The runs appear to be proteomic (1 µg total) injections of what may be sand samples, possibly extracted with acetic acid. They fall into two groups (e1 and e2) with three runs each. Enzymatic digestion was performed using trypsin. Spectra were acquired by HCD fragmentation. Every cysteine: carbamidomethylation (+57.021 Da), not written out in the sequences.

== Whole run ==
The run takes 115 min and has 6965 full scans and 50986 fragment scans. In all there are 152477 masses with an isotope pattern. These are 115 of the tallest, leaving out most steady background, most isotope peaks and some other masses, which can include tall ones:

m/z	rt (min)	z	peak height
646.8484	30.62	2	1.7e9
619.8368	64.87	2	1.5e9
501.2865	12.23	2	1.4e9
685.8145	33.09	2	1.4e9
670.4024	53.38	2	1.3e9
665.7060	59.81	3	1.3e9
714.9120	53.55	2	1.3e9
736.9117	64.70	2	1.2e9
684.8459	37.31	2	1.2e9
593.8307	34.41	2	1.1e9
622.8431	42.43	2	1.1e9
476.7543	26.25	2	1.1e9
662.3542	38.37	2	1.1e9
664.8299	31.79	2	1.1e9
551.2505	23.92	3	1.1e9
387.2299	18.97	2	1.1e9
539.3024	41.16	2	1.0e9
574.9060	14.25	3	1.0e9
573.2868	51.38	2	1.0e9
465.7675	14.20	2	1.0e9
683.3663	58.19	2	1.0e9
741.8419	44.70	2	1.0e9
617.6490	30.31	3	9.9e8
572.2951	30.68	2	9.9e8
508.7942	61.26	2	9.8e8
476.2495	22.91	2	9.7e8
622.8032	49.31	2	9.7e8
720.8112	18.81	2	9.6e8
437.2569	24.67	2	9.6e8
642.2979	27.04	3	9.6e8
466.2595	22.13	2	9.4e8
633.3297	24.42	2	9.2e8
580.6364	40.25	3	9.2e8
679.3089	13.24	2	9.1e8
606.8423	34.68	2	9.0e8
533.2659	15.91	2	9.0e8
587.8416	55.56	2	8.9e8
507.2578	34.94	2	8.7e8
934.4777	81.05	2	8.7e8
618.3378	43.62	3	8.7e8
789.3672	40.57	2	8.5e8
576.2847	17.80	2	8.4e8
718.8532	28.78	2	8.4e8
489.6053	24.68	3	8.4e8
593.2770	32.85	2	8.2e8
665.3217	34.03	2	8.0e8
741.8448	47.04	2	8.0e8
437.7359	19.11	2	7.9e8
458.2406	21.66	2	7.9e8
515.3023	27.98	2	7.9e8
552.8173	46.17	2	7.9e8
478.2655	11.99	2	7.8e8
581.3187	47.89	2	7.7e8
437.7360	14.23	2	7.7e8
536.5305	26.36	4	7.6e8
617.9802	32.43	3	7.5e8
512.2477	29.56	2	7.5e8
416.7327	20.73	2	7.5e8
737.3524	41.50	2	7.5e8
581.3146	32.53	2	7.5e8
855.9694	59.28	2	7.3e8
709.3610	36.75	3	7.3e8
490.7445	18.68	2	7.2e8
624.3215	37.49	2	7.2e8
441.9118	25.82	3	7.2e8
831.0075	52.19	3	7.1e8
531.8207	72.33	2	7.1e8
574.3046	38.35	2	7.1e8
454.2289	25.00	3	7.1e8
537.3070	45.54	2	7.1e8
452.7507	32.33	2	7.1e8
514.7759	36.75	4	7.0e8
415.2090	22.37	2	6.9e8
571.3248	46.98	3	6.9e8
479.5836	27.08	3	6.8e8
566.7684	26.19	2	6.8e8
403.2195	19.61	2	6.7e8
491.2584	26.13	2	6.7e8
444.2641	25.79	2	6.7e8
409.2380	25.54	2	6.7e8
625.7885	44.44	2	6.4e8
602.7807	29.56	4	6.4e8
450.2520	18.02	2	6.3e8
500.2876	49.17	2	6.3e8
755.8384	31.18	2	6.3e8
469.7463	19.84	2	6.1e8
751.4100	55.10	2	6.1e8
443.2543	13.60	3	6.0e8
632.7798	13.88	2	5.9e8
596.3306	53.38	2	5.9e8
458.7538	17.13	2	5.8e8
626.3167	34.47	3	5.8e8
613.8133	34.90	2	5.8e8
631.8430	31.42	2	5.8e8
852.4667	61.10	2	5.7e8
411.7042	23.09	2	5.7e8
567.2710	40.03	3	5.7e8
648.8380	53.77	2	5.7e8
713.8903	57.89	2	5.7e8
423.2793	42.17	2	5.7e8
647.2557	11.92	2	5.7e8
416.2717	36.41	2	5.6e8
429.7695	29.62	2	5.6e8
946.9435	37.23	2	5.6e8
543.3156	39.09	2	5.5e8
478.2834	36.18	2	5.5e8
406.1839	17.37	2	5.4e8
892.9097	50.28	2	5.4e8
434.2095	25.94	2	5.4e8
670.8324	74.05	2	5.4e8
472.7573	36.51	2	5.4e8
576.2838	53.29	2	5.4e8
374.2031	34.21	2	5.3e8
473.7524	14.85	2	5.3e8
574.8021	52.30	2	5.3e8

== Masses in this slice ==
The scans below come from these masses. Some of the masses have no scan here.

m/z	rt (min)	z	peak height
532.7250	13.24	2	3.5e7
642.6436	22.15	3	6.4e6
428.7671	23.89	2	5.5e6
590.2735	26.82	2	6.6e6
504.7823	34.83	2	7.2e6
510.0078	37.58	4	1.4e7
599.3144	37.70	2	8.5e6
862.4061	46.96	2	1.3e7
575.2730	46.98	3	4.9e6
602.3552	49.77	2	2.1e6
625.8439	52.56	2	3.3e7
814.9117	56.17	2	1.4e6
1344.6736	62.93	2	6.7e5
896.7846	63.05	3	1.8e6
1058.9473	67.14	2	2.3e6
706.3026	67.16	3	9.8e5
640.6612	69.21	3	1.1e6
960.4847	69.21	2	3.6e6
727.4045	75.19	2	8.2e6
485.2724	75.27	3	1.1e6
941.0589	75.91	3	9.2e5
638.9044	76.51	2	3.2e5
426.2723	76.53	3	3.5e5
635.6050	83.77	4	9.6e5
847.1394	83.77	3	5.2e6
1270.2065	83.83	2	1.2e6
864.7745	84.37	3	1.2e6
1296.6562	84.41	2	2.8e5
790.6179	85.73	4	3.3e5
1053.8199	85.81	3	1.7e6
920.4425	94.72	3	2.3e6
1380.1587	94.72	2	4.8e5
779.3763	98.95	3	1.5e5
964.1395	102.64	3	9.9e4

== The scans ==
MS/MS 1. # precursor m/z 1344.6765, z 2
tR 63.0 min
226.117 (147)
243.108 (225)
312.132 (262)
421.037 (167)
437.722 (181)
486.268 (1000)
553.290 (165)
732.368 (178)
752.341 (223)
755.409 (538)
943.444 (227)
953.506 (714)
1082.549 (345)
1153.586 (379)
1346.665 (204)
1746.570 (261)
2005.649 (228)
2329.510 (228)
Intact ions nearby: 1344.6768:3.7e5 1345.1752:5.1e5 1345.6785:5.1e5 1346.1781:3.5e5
Match: NQSITSGYETILEVAEPTPATPQNK (good)
Peaks accounted for: 226.117 = internal PQ, 243.108 = b2, 312.132 = b3-H2O, 486.268 = y4, 755.409 = y7, 953.506 = y9, 1082.549 = y10, 1153.586 = y11

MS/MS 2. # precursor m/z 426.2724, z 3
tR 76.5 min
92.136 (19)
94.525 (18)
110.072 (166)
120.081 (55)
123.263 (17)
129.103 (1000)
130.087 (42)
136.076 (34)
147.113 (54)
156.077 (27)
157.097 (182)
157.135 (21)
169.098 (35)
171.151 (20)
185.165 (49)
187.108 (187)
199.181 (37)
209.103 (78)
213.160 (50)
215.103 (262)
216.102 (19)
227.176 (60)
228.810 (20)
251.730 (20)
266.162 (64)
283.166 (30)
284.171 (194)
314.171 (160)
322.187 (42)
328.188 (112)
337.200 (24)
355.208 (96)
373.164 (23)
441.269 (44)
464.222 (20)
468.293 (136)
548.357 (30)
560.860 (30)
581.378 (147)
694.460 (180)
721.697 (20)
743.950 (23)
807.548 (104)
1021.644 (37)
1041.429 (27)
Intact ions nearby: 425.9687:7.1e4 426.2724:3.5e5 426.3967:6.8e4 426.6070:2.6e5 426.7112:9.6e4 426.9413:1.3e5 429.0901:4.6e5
Match: GVVDVLLILAHK (firm)
Peaks accounted for: 110.072 = immonium H, 129.103 = a2, 130.087 = y1-NH3, 147.113 = y1, 157.097 = b2, 185.165 = internal VL-CO, 187.108 = internal VD-CO, 199.181 = internal LL-CO, 209.103 = internal AH, 213.160 = internal VL, 215.103 = internal VD, 227.176 = internal LL, 266.162 = y2-H2O, 284.171 = y2, 314.171 = internal VVD, 322.187 = internal LAH, 328.188 = internal DVL, 337.200 = y3-H2O, 355.208 = y3, 441.269 = internal DVLL, 468.293 = y4, 560.860 = y10^2, 581.378 = y5, 694.460 = y6, 807.548 = y7, 1021.644 = y9

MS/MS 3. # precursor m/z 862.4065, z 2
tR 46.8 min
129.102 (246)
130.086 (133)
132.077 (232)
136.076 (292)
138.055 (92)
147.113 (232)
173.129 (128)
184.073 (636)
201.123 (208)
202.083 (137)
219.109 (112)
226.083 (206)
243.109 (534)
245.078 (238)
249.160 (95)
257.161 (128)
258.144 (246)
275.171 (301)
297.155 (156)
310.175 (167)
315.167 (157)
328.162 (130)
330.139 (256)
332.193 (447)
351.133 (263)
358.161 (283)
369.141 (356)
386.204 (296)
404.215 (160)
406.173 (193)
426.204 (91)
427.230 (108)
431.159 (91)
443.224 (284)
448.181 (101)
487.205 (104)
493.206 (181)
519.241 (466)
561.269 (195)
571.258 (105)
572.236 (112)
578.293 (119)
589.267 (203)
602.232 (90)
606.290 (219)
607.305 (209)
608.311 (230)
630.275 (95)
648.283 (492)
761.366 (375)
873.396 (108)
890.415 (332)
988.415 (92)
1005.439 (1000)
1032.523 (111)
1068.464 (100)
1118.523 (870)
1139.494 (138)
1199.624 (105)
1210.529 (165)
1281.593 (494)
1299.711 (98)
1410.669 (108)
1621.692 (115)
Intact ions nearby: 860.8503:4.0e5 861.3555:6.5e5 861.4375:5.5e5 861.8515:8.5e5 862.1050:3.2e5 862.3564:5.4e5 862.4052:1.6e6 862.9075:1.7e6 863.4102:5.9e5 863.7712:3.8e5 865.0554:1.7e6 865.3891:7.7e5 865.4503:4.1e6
Match: LSNQYIDEIEDEQK (firm)
Peaks accounted for: 129.102 = y1-H2O, 130.086 = y1-NH3, 136.076 = immonium Y, 147.113 = y1, 173.129 = a2, 184.073 = internal SN-H2O, 201.123 = b2, 202.083 = internal SN, 243.109 = internal NQ, 245.078 = internal DE, 257.161 = y2-H2O, 258.144 = y2-NH3, 275.171 = y2, 297.155 = b3-H2O, 315.167 = b3, 330.139 = internal SNQ, 358.161 = internal IDE, 386.204 = y3-H2O, 404.215 = y3, 406.173 = internal NQY, 426.204 = b4-NH3, 443.224 = b4, 487.205 = internal DEIE, 493.206 = internal SNQY, 519.241 = y4, 578.293 = a5, 589.267 = b5-NH3, 606.290 = b5, 630.275 = y5-H2O, 648.283 = y5, 761.366 = y6, 873.396 = y7-NH3, 890.415 = y7, 988.415 = y8-NH3, 1005.439 = y8, 1118.523 = y9, 1281.593 = y10

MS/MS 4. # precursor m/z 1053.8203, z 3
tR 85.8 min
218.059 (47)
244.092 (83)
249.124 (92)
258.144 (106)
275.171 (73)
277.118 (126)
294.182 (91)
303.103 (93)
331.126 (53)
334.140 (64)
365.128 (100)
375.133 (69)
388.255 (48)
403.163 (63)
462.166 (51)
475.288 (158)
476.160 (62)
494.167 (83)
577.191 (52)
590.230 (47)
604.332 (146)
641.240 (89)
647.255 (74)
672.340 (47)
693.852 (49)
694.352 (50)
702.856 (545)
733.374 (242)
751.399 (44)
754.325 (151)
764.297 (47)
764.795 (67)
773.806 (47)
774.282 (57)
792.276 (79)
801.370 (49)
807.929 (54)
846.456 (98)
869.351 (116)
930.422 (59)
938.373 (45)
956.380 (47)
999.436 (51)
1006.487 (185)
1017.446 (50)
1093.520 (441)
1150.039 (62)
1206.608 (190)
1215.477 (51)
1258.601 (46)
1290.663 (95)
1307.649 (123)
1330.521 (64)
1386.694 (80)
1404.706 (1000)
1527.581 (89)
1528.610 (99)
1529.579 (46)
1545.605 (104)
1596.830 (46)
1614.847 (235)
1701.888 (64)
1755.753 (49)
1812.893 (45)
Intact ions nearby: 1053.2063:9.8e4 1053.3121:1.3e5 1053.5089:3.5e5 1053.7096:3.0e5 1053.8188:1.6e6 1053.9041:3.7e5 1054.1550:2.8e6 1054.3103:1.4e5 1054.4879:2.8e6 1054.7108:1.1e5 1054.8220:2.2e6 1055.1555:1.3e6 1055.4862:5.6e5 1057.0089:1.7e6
Match: FEGCFIDSMQDQSPLPTLSCIEESLQK (firm)
Peaks accounted for: 218.059 = internal GC, 244.092 = internal QD, 249.124 = a2, 258.144 = y2-NH3, 275.171 = y2, 277.118 = b2, 331.126 = internal DQS, 334.140 = b3, 365.128 = internal GCF, 375.133 = internal MQD, 388.255 = y3, 403.163 = internal CIE, 462.166 = internal DSMQ, 475.288 = y4, 476.160 = b4-H2O, 494.167 = b4, 604.332 = y5, 641.240 = b5, 672.340 = internal PTLSCI, 693.852 = y12-H2O^2, 694.352 = y12-NH3^2, 702.856 = y12^2, 733.374 = y6, 754.325 = b6, 807.929 = y14^2, 846.456 = y7, 869.351 = b7, 938.373 = b8-H2O, 956.380 = b8, 1006.487 = y8, 1093.520 = y9, 1206.608 = y10, 1215.477 = b10, 1307.649 = y11, 1330.521 = b11, 1386.694 = y12-H2O, 1404.706 = y12, 1527.581 = b13-H2O, 1545.605 = b13, 1596.830 = y14-H2O, 1614.847 = y14, 1701.888 = y15, 1755.753 = b15, 1812.893 = y16-NH3

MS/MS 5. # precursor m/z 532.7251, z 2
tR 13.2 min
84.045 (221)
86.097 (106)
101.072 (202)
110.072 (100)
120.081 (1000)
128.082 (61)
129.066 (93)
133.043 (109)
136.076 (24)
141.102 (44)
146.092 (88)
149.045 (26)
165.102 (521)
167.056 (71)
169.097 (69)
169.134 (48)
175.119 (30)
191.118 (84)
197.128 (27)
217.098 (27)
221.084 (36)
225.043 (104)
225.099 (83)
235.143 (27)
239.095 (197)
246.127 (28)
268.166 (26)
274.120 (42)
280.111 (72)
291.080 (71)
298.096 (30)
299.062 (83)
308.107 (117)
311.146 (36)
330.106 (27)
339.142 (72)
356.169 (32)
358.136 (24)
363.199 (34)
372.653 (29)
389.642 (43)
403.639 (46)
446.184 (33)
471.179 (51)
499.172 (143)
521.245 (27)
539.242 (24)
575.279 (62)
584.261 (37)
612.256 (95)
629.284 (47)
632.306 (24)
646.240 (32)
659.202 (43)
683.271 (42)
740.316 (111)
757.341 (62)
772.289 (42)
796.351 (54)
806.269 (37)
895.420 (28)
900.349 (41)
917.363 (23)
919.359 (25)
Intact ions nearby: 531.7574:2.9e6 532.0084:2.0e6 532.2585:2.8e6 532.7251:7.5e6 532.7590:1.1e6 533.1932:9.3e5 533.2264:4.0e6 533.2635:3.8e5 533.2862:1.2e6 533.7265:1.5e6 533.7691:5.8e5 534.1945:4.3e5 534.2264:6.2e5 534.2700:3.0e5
Match: FCGHVCER (speculative)
Peaks accounted for: 84.045 = immonium E-H2O, 110.072 = immonium H, 120.081 = immonium F, 133.043 = immonium C(cam), 175.119 = y1, 280.111 = a2, 308.107 = b2, 446.184 = y3-H2O, 740.316 = y6-NH3, 757.341 = y6, 900.349 = y7-NH3, 917.363 = y7

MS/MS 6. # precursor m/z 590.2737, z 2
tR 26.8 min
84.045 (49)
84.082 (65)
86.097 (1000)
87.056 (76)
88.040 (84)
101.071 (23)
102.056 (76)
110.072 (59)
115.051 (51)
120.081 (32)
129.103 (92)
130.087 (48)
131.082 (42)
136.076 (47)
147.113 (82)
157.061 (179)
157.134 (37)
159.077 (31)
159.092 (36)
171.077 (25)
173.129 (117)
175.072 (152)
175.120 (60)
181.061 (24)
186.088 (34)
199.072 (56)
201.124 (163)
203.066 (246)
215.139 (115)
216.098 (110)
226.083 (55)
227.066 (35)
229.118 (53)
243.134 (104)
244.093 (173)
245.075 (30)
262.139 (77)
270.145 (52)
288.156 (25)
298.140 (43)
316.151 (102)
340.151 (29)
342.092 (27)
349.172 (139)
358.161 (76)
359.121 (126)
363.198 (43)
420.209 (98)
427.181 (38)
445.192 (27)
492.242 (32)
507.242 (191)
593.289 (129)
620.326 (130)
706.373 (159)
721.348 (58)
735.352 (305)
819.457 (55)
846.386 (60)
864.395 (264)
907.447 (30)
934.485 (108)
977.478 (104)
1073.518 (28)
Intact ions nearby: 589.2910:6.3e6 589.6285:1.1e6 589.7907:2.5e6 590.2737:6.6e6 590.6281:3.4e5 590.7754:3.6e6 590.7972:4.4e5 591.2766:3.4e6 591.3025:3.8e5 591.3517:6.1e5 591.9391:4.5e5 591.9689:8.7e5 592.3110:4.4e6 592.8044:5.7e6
Match: SDLEDLSASDK (firm)
Peaks accounted for: 84.045 = immonium E-H2O, 84.082 = immonium K-NH3, 86.097 = immonium L/I, 88.040 = immonium D, 102.056 = immonium E, 129.103 = y1-H2O, 130.087 = y1-NH3, 131.082 = internal SA-CO, 147.113 = y1, 159.077 = internal SA, 173.129 = internal LS-CO, 175.072 = a2, 201.124 = internal LS, 203.066 = b2, 215.139 = internal LE-CO, 227.066 = internal ED-H2O, 229.118 = internal DL, 243.134 = internal LE, 245.075 = internal ED, 262.139 = y2, 288.156 = a3, 298.140 = b3-H2O, 316.151 = b3, 340.151 = internal DLE-H2O, 349.172 = y3, 358.161 = internal DLE, 420.209 = y4, 427.181 = b4-H2O, 445.192 = b4, 507.242 = y5, 620.326 = y6, 735.352 = y7, 846.386 = y8-H2O, 864.395 = y8, 977.478 = y9

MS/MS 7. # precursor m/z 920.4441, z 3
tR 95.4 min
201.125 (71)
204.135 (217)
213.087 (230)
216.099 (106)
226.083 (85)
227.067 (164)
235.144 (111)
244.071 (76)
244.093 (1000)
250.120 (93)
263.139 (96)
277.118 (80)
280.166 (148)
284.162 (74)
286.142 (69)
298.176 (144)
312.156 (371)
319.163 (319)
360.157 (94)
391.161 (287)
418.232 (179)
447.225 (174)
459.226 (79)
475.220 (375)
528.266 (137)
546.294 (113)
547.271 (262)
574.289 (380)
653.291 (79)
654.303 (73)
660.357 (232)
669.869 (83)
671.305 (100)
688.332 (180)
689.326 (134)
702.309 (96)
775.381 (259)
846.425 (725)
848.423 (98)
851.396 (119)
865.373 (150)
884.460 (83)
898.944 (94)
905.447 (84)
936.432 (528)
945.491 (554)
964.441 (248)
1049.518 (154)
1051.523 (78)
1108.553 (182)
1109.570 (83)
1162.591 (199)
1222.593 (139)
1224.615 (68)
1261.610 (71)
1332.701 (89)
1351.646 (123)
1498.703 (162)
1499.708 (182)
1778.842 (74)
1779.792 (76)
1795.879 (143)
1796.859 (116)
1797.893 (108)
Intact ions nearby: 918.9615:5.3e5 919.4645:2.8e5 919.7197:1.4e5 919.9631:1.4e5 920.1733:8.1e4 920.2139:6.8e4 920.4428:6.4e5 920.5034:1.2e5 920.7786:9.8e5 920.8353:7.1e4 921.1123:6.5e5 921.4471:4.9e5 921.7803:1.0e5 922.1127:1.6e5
Match: DQFPDVYVPTVFENYVADIEVDGK (firm)
Peaks accounted for: 201.125 = internal TV, 204.135 = y2, 213.087 = internal PD, 216.099 = a2, 226.083 = b2-H2O, 227.067 = b2-NH3, 235.144 = internal VY-CO, 244.093 = b2, 263.139 = internal VY, 277.118 = internal FE, 280.166 = internal VPT-H2O, 286.142 = internal VAD, 298.176 = internal VPT, 312.156 = internal PDV, 319.163 = y3, 360.157 = internal FPD, 391.161 = b3, 418.232 = y4, 459.226 = internal FPDV, 475.220 = internal PDVY, 547.271 = y5, 574.289 = internal PDVYV, 660.357 = y6, 688.332 = internal PTVFEN, 702.309 = b6, 775.381 = y7, 846.425 = y8, 865.373 = b7, 945.491 = y9, 964.441 = b8, 1108.553 = y10, 1222.593 = y11, 1261.610 = b11, 1351.646 = y12, 1498.703 = y13, 1499.708 = y13 iso1, 1778.842 = y16-NH3, 1795.879 = y16

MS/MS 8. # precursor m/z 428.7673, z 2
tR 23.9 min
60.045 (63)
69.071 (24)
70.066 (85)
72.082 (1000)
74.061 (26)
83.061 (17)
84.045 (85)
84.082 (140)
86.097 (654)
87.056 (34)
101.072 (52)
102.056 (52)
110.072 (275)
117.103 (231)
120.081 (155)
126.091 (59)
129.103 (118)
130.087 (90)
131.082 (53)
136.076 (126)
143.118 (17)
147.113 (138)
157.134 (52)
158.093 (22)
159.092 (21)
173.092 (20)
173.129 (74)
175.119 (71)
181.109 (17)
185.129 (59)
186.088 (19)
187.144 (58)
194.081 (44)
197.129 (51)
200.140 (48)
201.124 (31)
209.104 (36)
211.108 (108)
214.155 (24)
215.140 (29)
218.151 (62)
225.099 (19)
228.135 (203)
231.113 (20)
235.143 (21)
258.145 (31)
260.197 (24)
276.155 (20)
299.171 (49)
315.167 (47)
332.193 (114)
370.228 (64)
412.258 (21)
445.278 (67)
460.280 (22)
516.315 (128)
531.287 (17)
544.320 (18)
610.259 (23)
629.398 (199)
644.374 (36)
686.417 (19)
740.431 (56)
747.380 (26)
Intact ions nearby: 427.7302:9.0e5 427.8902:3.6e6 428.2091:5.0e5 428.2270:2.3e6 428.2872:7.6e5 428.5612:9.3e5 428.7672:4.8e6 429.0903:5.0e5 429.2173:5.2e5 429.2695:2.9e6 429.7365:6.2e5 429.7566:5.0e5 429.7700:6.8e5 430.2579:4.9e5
Match: NLLAINAK (firm)
Peaks accounted for: 84.082 = immonium K-NH3, 86.097 = immonium L/I, 87.056 = a1, 129.103 = y1-H2O, 130.087 = y1-NH3, 147.113 = y1, 200.140 = a2, 201.124 = y2-NH3, 211.108 = b2-NH3, 218.151 = y2, 228.135 = b2, 299.171 = internal AIN, 315.167 = y3-NH3, 332.193 = y3, 412.258 = b4, 445.278 = y4, 516.315 = y5, 629.398 = y6

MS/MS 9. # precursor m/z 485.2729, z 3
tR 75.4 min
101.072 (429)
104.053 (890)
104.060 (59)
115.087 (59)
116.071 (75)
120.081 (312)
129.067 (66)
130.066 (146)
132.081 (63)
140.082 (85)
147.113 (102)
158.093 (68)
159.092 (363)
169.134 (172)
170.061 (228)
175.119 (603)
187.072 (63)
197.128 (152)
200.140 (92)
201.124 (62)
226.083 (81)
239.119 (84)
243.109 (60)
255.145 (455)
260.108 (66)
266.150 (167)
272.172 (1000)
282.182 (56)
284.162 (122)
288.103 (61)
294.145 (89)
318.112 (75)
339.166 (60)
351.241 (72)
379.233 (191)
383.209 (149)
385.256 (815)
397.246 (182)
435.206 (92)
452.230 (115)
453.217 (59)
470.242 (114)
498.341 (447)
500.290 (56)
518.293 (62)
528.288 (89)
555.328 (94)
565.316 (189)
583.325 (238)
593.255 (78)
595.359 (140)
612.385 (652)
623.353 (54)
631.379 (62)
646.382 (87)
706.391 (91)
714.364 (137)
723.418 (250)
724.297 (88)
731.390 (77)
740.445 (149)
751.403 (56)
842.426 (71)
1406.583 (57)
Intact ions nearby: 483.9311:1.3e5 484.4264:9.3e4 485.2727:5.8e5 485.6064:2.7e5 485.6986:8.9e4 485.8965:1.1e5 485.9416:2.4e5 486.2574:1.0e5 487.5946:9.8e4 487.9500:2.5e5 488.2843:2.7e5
Match: WPVSLMQNLLPR (firm)
Peaks accounted for: 101.072 = immonium Q, 104.053 = immonium M, 158.093 = y1-NH3, 159.092 = immonium W, 169.134 = internal PV-CO, 175.119 = y1, 197.128 = internal PV, 201.124 = internal SL, 243.109 = internal QN, 255.145 = y2-NH3, 260.108 = internal MQ, 266.150 = internal PVS-H2O, 272.172 = y2, 284.162 = internal PVS, 383.209 = b3, 385.256 = y3, 397.246 = internal PVSL, 452.230 = b4-H2O, 470.242 = b4, 498.341 = y4, 528.288 = internal PVSLM, 555.328 = a5, 565.316 = b5-H2O, 583.325 = b5, 595.359 = y5-NH3, 612.385 = y5, 714.364 = b6, 723.418 = y6-NH3, 740.445 = y6, 842.426 = b7

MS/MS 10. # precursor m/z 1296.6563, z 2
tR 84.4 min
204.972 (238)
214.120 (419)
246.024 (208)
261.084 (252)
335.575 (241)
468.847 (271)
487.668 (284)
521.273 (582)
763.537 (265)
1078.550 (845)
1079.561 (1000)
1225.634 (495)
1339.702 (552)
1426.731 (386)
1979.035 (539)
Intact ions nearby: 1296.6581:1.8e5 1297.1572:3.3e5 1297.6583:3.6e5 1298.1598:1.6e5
Match: NVEEAAGNGAELVLFPEAFIGGYPK (tentative)
Peaks accounted for: 214.120 = b2, 521.273 = y5, 1078.550 = y10, 1079.561 = y10 iso1, 1225.634 = y11, 1979.035 = y19

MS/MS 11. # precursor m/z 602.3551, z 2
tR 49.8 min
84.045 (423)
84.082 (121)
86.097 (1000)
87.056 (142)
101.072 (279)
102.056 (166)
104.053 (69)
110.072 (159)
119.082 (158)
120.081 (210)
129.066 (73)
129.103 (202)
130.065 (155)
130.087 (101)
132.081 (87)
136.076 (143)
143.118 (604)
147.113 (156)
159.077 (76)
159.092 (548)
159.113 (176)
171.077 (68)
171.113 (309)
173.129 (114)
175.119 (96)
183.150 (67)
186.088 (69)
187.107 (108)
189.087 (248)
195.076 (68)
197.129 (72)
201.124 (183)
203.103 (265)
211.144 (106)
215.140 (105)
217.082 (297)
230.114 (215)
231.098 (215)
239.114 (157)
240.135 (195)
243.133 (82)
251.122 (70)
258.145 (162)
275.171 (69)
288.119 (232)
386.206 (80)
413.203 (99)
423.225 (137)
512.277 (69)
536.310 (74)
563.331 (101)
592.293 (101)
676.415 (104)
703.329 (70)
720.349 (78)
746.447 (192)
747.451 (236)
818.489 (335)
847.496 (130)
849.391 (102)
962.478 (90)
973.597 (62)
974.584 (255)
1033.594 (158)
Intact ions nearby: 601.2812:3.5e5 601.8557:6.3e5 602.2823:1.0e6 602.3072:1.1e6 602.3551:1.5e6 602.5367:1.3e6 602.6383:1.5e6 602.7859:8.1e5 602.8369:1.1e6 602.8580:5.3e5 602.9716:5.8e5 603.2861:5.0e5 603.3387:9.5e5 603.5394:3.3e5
Match: AVSVTPIIFEK (firm)
Peaks accounted for: 84.045 = immonium E-H2O, 84.082 = immonium K-NH3, 86.097 = immonium L/I, 102.056 = immonium E, 120.081 = immonium F, 129.103 = y1-H2O, 130.087 = y1-NH3, 143.118 = a2, 147.113 = y1, 171.113 = b2, 240.135 = b3-H2O, 258.145 = b3, 423.225 = y3, 536.310 = y4, 746.447 = y6, 847.496 = y7, 1033.594 = y9

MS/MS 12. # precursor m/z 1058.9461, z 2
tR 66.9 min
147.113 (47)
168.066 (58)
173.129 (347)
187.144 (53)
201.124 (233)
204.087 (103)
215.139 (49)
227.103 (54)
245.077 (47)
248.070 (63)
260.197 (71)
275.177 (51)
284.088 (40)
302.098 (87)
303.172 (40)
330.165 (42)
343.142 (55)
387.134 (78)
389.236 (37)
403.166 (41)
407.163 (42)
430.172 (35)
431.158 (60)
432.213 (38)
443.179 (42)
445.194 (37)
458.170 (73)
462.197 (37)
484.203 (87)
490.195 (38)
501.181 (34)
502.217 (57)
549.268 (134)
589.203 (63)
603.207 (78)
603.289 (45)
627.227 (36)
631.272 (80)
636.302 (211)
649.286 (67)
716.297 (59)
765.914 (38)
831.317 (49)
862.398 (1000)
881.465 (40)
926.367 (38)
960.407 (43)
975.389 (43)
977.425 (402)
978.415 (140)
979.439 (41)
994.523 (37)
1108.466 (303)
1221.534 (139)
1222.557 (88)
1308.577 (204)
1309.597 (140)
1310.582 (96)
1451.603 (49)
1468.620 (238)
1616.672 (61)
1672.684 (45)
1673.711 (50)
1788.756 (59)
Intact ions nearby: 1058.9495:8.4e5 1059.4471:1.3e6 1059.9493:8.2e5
Match: SIEDGFCSLMDPESCELK (firm)
Peaks accounted for: 147.113 = y1, 173.129 = a2, 201.124 = b2, 227.103 = internal PE, 245.077 = internal ED, 248.070 = internal CS, 260.197 = y2, 284.088 = internal EDG-H2O, 302.098 = internal EDG, 330.165 = b3, 389.236 = y3, 403.166 = internal CEL, 445.194 = b4, 484.203 = b5-H2O, 490.195 = internal SCEL, 502.217 = b5, 549.268 = y4, 603.207 = internal PESCE, 631.272 = b6-H2O, 636.302 = y5, 649.286 = b6, 716.297 = internal PESCEL, 862.398 = y7, 960.407 = y8-NH3, 977.425 = y8, 1108.466 = y9, 1221.534 = y10, 1308.577 = y11, 1451.603 = y12-NH3, 1468.620 = y12, 1672.684 = y14

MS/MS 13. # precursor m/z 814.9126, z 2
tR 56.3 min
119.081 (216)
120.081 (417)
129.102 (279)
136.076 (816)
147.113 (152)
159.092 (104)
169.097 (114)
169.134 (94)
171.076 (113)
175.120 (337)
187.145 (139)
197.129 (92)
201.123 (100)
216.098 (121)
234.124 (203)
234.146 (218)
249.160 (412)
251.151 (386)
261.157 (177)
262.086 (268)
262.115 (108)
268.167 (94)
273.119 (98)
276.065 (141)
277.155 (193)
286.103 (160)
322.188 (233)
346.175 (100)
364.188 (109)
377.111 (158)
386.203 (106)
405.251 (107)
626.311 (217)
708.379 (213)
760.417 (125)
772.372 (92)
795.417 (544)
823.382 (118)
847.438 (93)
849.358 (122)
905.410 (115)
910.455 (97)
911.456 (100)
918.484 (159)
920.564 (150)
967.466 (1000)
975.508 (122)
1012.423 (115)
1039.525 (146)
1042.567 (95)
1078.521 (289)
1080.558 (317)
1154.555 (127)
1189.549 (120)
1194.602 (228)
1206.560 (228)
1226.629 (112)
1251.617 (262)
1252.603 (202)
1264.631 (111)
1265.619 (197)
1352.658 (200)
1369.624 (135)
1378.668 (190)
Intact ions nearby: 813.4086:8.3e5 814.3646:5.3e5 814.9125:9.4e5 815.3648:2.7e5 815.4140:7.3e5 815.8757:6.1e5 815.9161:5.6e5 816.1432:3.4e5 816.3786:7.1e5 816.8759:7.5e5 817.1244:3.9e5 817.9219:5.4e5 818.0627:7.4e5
Match: LYSANLGDSGFMVVR (firm)
Peaks accounted for: 120.081 = immonium F, 136.076 = immonium Y, 175.120 = y1, 249.160 = a2, 273.119 = internal SAN, 277.155 = b2, 346.175 = b3-H2O, 364.188 = b3, 386.203 = internal SANL, 708.379 = y6, 795.417 = y7, 910.455 = y8, 911.456 = y8 iso1, 967.466 = y9, 1080.558 = y10, 1194.602 = y11, 1265.619 = y12, 1352.658 = y13

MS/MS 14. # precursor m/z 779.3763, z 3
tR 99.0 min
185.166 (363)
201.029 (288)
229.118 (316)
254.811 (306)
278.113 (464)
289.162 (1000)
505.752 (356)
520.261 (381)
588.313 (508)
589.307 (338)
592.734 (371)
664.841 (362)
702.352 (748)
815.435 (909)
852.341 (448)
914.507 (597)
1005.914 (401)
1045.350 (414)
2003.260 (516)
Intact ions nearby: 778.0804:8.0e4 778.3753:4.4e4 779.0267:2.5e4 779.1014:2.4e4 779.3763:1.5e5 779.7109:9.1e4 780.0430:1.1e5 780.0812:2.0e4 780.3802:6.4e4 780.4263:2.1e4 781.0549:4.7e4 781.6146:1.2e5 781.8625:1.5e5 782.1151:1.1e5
Match: YNMEFFQAYDIVLNALDNR (good)
Peaks accounted for: 229.118 = internal DI, 278.113 = b2, 289.162 = y2, 588.313 = y5, 702.352 = y6, 815.435 = y7, 914.507 = y8

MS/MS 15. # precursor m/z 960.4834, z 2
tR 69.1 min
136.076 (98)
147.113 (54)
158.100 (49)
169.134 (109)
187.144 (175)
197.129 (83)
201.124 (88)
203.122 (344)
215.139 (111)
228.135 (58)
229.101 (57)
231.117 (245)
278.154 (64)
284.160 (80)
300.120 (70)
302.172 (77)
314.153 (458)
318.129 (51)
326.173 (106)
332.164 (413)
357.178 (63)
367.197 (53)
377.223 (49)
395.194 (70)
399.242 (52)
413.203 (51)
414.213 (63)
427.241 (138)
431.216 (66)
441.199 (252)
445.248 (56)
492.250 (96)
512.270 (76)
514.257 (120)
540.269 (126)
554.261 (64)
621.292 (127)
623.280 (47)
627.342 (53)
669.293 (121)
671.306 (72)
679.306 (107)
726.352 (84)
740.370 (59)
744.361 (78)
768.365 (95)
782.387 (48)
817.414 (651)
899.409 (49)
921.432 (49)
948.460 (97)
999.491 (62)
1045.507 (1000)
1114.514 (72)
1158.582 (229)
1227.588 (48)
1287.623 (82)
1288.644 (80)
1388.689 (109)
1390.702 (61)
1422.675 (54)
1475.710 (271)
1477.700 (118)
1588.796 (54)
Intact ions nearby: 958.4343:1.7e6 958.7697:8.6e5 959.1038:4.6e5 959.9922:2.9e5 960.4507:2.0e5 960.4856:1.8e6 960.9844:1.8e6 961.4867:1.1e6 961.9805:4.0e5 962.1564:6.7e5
Match: MVTISTELPMPVEDVMK (firm)
Peaks accounted for: 147.113 = y1, 169.134 = internal PV-CO, 187.144 = internal TI-CO, 197.129 = internal PV, 201.124 = internal VT, 203.122 = a2, 215.139 = internal TI, 229.101 = internal PM, 231.117 = b2, 278.154 = y2, 284.160 = internal TIS-H2O, 300.120 = internal STE-H2O, 302.172 = internal TIS, 314.153 = b3-H2O, 318.129 = internal STE, 326.173 = internal PVE, 332.164 = b3, 377.223 = y3, 427.241 = b4-H2O, 431.216 = internal ISTE, 441.199 = internal PVED, 445.248 = b4, 492.250 = y4, 514.257 = y9-H2O^2, 540.269 = internal PVEDV, 554.261 = internal PMPVE, 621.292 = y5, 669.293 = internal PMPVED, 671.306 = internal PVEDVM, 744.361 = b7-H2O, 817.414 = y7, 948.460 = y8, 1045.507 = y9, 1158.582 = y10, 1287.623 = y11, 1388.689 = y12, 1475.710 = y13, 1588.796 = y14

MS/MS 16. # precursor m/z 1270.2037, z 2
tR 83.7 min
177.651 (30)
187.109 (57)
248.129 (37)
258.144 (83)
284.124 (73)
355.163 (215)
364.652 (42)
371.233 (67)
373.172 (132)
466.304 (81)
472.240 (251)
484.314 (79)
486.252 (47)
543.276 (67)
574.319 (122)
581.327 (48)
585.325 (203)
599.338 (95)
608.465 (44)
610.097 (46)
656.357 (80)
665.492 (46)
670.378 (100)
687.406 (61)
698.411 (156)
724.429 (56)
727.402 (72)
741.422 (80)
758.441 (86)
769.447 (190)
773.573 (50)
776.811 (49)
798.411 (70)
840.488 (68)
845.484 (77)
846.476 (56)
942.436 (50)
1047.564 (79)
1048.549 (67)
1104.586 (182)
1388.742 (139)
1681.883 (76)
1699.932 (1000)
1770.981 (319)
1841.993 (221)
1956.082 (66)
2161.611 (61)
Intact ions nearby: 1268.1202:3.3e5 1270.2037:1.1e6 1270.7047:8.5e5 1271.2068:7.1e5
Match: DVSAVLLAAPTLGNLGTTSALLEQGK (firm)
Peaks accounted for: 187.109 = a2, 258.144 = internal VSA, 284.124 = b3-H2O, 355.163 = b4-H2O, 373.172 = b4, 472.240 = b5, 574.319 = y5, 585.325 = b6, 670.378 = y6-NH3, 687.406 = y6, 698.411 = b7, 741.422 = y7-NH3, 758.441 = y7, 769.447 = b8, 840.488 = b9, 845.484 = y8, 1047.564 = y10, 1104.586 = y11, 1388.742 = y14, 1699.932 = y17, 1770.981 = y18, 1841.993 = y19

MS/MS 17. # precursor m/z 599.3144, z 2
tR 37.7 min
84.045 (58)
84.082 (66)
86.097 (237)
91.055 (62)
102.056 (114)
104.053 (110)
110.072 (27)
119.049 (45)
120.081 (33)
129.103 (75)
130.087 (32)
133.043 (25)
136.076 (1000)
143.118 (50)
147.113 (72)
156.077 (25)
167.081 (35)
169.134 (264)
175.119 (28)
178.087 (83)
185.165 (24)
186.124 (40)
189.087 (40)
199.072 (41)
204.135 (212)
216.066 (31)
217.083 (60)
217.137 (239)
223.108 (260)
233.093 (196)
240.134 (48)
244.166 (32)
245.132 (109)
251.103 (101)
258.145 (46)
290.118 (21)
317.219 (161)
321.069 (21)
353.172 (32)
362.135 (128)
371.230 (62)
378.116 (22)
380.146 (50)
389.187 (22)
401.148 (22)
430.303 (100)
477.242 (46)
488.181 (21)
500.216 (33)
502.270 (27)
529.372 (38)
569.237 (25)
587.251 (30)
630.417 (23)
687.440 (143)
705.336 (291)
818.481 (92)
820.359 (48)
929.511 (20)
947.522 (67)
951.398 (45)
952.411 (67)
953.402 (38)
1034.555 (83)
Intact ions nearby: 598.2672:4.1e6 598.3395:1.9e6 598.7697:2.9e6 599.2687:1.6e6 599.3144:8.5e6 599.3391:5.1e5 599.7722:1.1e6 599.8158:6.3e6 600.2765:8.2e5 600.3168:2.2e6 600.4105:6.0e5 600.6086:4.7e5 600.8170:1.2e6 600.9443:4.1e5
Match: YSEMGTVIIGK (firm)
Peaks accounted for: 84.045 = immonium E-H2O, 84.082 = immonium K-NH3, 86.097 = immonium L/I, 102.056 = immonium E, 104.053 = immonium M, 129.103 = y1-H2O, 130.087 = y1-NH3, 136.076 = immonium Y, 147.113 = y1, 186.124 = y2-H2O, 189.087 = internal SE-CO, 199.072 = internal SE-H2O, 204.135 = y2, 217.083 = internal SE, 223.108 = a2, 233.093 = b2-H2O, 240.134 = internal GTV-H2O, 251.103 = b2, 258.145 = internal GTV, 290.118 = internal MGT, 317.219 = y3, 362.135 = b3-H2O, 371.230 = internal GTVI, 380.146 = b3, 389.187 = internal MGTV, 430.303 = y4, 529.372 = y5, 630.417 = y6, 687.440 = y7, 818.481 = y8, 929.511 = y9-H2O, 947.522 = y9, 1034.555 = y10

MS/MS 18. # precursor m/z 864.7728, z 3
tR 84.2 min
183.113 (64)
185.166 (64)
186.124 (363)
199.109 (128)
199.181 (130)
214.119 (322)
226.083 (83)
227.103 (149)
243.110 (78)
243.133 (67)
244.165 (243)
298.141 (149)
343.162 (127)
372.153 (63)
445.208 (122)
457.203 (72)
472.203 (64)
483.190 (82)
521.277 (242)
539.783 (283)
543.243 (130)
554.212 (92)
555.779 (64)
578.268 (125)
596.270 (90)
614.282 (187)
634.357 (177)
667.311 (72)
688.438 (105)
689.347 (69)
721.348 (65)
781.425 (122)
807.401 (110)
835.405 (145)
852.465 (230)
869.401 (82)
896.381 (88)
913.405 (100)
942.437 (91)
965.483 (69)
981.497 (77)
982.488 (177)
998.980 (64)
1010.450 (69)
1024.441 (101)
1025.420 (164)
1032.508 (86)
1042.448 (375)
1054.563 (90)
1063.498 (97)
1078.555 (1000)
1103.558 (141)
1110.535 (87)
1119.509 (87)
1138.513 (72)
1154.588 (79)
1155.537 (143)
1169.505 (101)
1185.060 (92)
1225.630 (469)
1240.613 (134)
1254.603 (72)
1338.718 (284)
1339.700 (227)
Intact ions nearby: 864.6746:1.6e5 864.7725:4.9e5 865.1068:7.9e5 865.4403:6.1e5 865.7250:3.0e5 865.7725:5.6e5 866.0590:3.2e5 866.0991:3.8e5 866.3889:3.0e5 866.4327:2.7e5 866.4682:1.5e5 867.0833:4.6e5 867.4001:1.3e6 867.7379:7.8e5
Match: NVEEAAGNGAELVLFPEAFIGGYPK (firm)
Peaks accounted for: 186.124 = a2, 199.109 = internal PE-CO, 214.119 = b2, 227.103 = internal PE, 243.110 = internal AGN, 243.133 = internal EL, 244.165 = y2, 298.141 = internal PEA, 343.162 = b3, 372.153 = internal NGAE, 445.208 = internal FPEA, 472.203 = b4, 521.277 = y5, 539.783 = y10^2, 543.243 = b5, 596.270 = b6-H2O, 614.282 = b6, 634.357 = y6, 781.425 = y7, 852.465 = y8, 896.381 = b10-NH3, 913.405 = b10, 981.497 = y9, 1024.441 = b11-H2O, 1025.420 = b11-NH3, 1042.448 = b11, 1078.555 = y10, 1138.513 = b12-NH3, 1155.537 = b12, 1225.630 = y11, 1254.603 = b13, 1338.718 = y12

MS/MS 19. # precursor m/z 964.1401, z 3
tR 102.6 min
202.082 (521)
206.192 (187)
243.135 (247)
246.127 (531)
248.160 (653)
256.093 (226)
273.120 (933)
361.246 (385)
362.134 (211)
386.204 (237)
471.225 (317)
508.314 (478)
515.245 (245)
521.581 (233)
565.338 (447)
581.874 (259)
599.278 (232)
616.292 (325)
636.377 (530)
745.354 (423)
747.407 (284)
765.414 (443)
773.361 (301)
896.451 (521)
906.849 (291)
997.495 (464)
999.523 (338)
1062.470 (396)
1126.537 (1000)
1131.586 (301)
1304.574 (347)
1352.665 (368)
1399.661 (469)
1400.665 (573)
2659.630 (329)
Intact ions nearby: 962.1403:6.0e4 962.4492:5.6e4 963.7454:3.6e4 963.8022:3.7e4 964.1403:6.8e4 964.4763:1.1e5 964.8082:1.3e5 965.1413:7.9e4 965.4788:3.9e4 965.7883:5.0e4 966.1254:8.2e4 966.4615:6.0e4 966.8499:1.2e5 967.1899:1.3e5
Match: NSALETFANNLEAVCIETM(ox)EAGFLTK isolated at M+1 (good)
Peaks accounted for: 202.082 = b2, 243.135 = internal LE, 248.160 = y2, 256.093 = b3-NH3, 273.120 = b3, 361.246 = y3, 386.204 = b4, 508.314 = y4, 515.245 = b5, 565.338 = y5, 599.278 = b6-NH3, 616.292 = b6, 636.377 = y6, 745.354 = b7-H2O, 747.407 = y7-H2O, 765.414 = y7, 1062.470 = b10

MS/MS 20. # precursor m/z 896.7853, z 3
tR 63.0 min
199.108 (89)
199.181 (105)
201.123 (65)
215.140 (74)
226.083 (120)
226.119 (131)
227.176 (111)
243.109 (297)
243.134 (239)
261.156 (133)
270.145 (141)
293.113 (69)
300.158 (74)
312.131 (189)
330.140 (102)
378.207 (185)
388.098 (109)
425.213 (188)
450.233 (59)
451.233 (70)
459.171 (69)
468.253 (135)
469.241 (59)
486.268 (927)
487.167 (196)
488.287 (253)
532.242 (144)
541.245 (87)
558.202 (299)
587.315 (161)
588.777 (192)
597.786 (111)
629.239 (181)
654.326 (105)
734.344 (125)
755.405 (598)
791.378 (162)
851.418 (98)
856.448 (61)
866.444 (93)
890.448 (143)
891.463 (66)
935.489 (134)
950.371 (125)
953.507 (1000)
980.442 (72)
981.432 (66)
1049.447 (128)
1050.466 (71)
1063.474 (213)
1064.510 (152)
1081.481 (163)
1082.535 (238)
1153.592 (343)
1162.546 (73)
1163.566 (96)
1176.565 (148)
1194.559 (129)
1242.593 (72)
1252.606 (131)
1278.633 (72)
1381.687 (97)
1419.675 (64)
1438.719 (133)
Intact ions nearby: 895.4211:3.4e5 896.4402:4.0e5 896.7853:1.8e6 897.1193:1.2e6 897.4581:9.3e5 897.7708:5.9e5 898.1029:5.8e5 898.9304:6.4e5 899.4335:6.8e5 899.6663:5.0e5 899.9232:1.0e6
The same neutral mass as scan 1, at another charge and at about the same time. Shared peaks include that scan's b2, y4, y7, y9, y10 and y11.
Match: NQSITSGYETILEVAEPTPATPQNK (firm)
Peaks accounted for: 199.108 = internal PT, 199.181 = internal IL-CO, 201.123 = internal SI, 215.140 = internal IT, 226.083 = b2-NH3, 226.119 = internal PQ, 227.176 = internal IL, 243.109 = b2, 243.134 = internal LE, 261.156 = y2, 270.145 = internal TPA, 293.113 = internal YE, 300.158 = internal EVA, 312.131 = b3-H2O, 330.140 = b3, 378.207 = y7^2, 425.213 = b4-H2O, 468.253 = y9-H2O^2, 469.241 = y4-NH3, 486.268 = y4, 587.315 = y5, 755.405 = y7, 856.448 = y8, 935.489 = y9-H2O, 953.507 = y9, 980.442 = b9, 1063.474 = b10-H2O, 1081.481 = b10, 1082.535 = y10, 1153.592 = y11, 1176.565 = b11-H2O, 1194.559 = b11, 1278.633 = y24-H2O^2, 1381.687 = y13, 1419.675 = b13-NH3

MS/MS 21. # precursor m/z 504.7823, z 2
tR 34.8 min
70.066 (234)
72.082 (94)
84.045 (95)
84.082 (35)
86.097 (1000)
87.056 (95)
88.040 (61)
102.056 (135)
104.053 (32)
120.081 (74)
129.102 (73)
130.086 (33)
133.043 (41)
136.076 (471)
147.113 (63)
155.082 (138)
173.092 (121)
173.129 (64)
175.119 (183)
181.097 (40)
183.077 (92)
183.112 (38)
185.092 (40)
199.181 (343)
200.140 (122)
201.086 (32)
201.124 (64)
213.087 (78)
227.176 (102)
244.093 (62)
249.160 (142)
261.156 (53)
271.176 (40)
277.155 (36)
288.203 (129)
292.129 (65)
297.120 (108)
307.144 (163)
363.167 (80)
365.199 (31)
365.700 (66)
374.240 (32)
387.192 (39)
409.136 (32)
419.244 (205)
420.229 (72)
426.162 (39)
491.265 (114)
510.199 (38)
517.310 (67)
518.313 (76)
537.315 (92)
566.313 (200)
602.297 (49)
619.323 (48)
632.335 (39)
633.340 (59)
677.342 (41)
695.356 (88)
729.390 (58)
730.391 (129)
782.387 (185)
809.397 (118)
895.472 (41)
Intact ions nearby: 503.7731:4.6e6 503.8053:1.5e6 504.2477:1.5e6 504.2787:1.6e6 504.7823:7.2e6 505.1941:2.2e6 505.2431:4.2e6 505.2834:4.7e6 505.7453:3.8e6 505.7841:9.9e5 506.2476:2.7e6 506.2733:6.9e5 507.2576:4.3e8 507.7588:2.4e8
Match: LLYQALCK (firm)
Peaks accounted for: 84.045 = immonium Q-NH3, 84.082 = immonium K-NH3, 86.097 = immonium L/I, 129.102 = y1-H2O, 130.086 = y1-NH3, 133.043 = immonium C(cam), 136.076 = immonium Y, 147.113 = y1, 199.181 = a2, 227.176 = b2, 307.144 = y2, 363.167 = internal YQA, 420.229 = y3, 491.265 = y4, 602.297 = y5-NH3, 619.323 = y5, 782.387 = y6, 895.472 = y7

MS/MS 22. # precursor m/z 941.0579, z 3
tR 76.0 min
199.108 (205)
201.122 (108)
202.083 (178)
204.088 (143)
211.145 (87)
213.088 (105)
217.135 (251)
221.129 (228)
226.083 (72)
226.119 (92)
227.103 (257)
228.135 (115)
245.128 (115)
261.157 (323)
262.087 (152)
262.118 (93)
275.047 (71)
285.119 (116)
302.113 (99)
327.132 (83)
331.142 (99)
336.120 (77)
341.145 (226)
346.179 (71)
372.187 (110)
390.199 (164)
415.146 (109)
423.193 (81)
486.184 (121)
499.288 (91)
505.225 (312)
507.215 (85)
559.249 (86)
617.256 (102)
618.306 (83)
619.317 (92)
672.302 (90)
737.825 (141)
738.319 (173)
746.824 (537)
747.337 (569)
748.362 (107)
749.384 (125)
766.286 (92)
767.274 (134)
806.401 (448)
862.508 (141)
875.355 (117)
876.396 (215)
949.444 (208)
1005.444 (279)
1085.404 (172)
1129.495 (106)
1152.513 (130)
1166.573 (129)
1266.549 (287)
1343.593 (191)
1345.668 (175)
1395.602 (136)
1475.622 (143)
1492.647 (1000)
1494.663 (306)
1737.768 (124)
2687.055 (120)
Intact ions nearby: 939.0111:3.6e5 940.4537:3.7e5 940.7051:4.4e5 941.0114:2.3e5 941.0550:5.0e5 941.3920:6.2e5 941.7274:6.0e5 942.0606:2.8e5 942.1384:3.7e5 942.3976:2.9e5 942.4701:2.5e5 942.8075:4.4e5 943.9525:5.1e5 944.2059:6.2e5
Match: NSTCYSAWDPFPENFEEELDENK (firm)
Peaks accounted for: 199.108 = internal PE-CO, 202.083 = b2, 213.088 = internal DP, 217.135 = internal PF-CO, 227.103 = internal PE, 245.128 = internal PF, 261.157 = y2, 262.087 = internal TC, 262.118 = internal NF, 285.119 = b3-H2O, 302.113 = internal WD, 341.145 = internal PEN, 372.187 = y3-H2O, 390.199 = y3, 505.225 = y4, 617.256 = internal PENFE, 618.306 = y5, 737.825 = y12-H2O^2, 738.319 = y12-NH3^2, 746.824 = y12^2, 766.286 = b7-H2O, 767.274 = b7-NH3, 876.396 = y7, 1005.444 = y8, 1085.404 = b9, 1152.513 = y9, 1266.549 = y10, 1395.602 = y11, 1475.622 = y12-NH3, 1492.647 = y12

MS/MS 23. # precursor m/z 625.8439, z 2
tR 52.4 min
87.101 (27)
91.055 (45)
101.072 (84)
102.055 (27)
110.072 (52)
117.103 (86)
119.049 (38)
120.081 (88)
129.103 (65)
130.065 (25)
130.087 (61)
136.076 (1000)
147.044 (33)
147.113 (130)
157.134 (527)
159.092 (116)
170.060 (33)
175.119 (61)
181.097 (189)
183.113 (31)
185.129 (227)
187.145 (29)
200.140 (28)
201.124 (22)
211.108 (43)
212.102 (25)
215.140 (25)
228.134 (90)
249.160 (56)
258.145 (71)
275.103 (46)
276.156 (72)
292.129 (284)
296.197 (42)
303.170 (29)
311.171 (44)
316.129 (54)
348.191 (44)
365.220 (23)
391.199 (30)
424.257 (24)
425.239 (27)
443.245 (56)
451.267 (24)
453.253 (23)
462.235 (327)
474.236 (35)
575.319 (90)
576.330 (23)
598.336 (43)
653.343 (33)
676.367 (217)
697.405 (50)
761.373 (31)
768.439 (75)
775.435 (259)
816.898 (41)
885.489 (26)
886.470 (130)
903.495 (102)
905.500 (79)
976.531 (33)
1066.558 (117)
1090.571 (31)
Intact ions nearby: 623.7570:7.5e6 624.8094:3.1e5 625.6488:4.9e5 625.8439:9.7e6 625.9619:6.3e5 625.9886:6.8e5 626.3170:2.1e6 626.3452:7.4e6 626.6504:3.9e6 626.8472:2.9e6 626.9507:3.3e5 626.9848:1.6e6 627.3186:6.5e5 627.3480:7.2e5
Match: ALYQVTIWEK (firm)
Peaks accounted for: 101.072 = immonium Q, 102.055 = immonium E, 129.103 = y1-H2O, 130.087 = y1-NH3, 136.076 = immonium Y, 147.113 = y1, 157.134 = a2, 159.092 = immonium W, 183.113 = internal VT-H2O, 185.129 = b2, 187.145 = internal TI-CO, 200.140 = internal QV-CO, 201.124 = internal VT, 215.140 = internal TI, 228.134 = internal QV, 258.145 = y2-H2O, 276.156 = y2, 292.129 = internal YQ, 316.129 = internal WE, 348.191 = b3, 391.199 = internal YQV, 443.245 = y7-H2O^2, 462.235 = y3, 575.319 = b5, 676.367 = b6, 775.435 = y6, 885.489 = y7-H2O, 886.470 = y7-NH3, 903.495 = y7, 1066.558 = y8

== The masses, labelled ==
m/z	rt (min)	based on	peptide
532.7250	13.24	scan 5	FCGHVCER (only a guess)
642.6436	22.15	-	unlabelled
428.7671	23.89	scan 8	NLLAINAK
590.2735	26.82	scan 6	SDLEDLSASDK
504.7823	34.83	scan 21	LLYQALCK
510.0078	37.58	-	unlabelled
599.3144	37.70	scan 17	YSEMGTVIIGK
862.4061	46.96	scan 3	LSNQYIDEIEDEQK
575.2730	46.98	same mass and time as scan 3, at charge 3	LSNQYIDEIEDEQK
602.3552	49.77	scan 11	AVSVTPIIFEK
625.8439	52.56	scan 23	ALYQVTIWEK
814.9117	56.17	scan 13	LYSANLGDSGFMVVR
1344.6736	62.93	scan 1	NQSITSGYETILEVAEPTPATPQNK
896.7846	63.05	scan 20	NQSITSGYETILEVAEPTPATPQNK
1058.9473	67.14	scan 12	SIEDGFCSLMDPESCELK
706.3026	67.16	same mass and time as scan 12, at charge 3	SIEDGFCSLMDPESCELK
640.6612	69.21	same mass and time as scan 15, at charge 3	MVTISTELPMPVEDVMK
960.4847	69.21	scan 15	MVTISTELPMPVEDVMK
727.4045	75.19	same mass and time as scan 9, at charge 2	WPVSLMQNLLPR
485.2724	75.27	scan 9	WPVSLMQNLLPR
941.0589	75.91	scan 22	NSTCYSAWDPFPENFEEELDENK
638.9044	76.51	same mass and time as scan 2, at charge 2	GVVDVLLILAHK
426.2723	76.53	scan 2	GVVDVLLILAHK
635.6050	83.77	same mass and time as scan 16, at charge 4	DVSAVLLAAPTLGNLGTTSALLEQGK
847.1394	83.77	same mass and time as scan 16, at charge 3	DVSAVLLAAPTLGNLGTTSALLEQGK
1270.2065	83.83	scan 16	DVSAVLLAAPTLGNLGTTSALLEQGK
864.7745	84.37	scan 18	NVEEAAGNGAELVLFPEAFIGGYPK
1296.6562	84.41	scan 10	NVEEAAGNGAELVLFPEAFIGGYPK (uncertain)
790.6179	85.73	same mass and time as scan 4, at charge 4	FEGCFIDSMQDQSPLPTLSCIEESLQK
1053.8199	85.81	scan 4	FEGCFIDSMQDQSPLPTLSCIEESLQK
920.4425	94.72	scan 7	DQFPDVYVPTVFENYVADIEVDGK
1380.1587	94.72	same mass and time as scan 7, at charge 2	DQFPDVYVPTVFENYVADIEVDGK
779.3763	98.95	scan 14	YNMEFFQAYDIVLNALDNR
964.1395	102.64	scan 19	NSALETFANNLEAVCIETM(ox)EAGFLTK isolated at M+1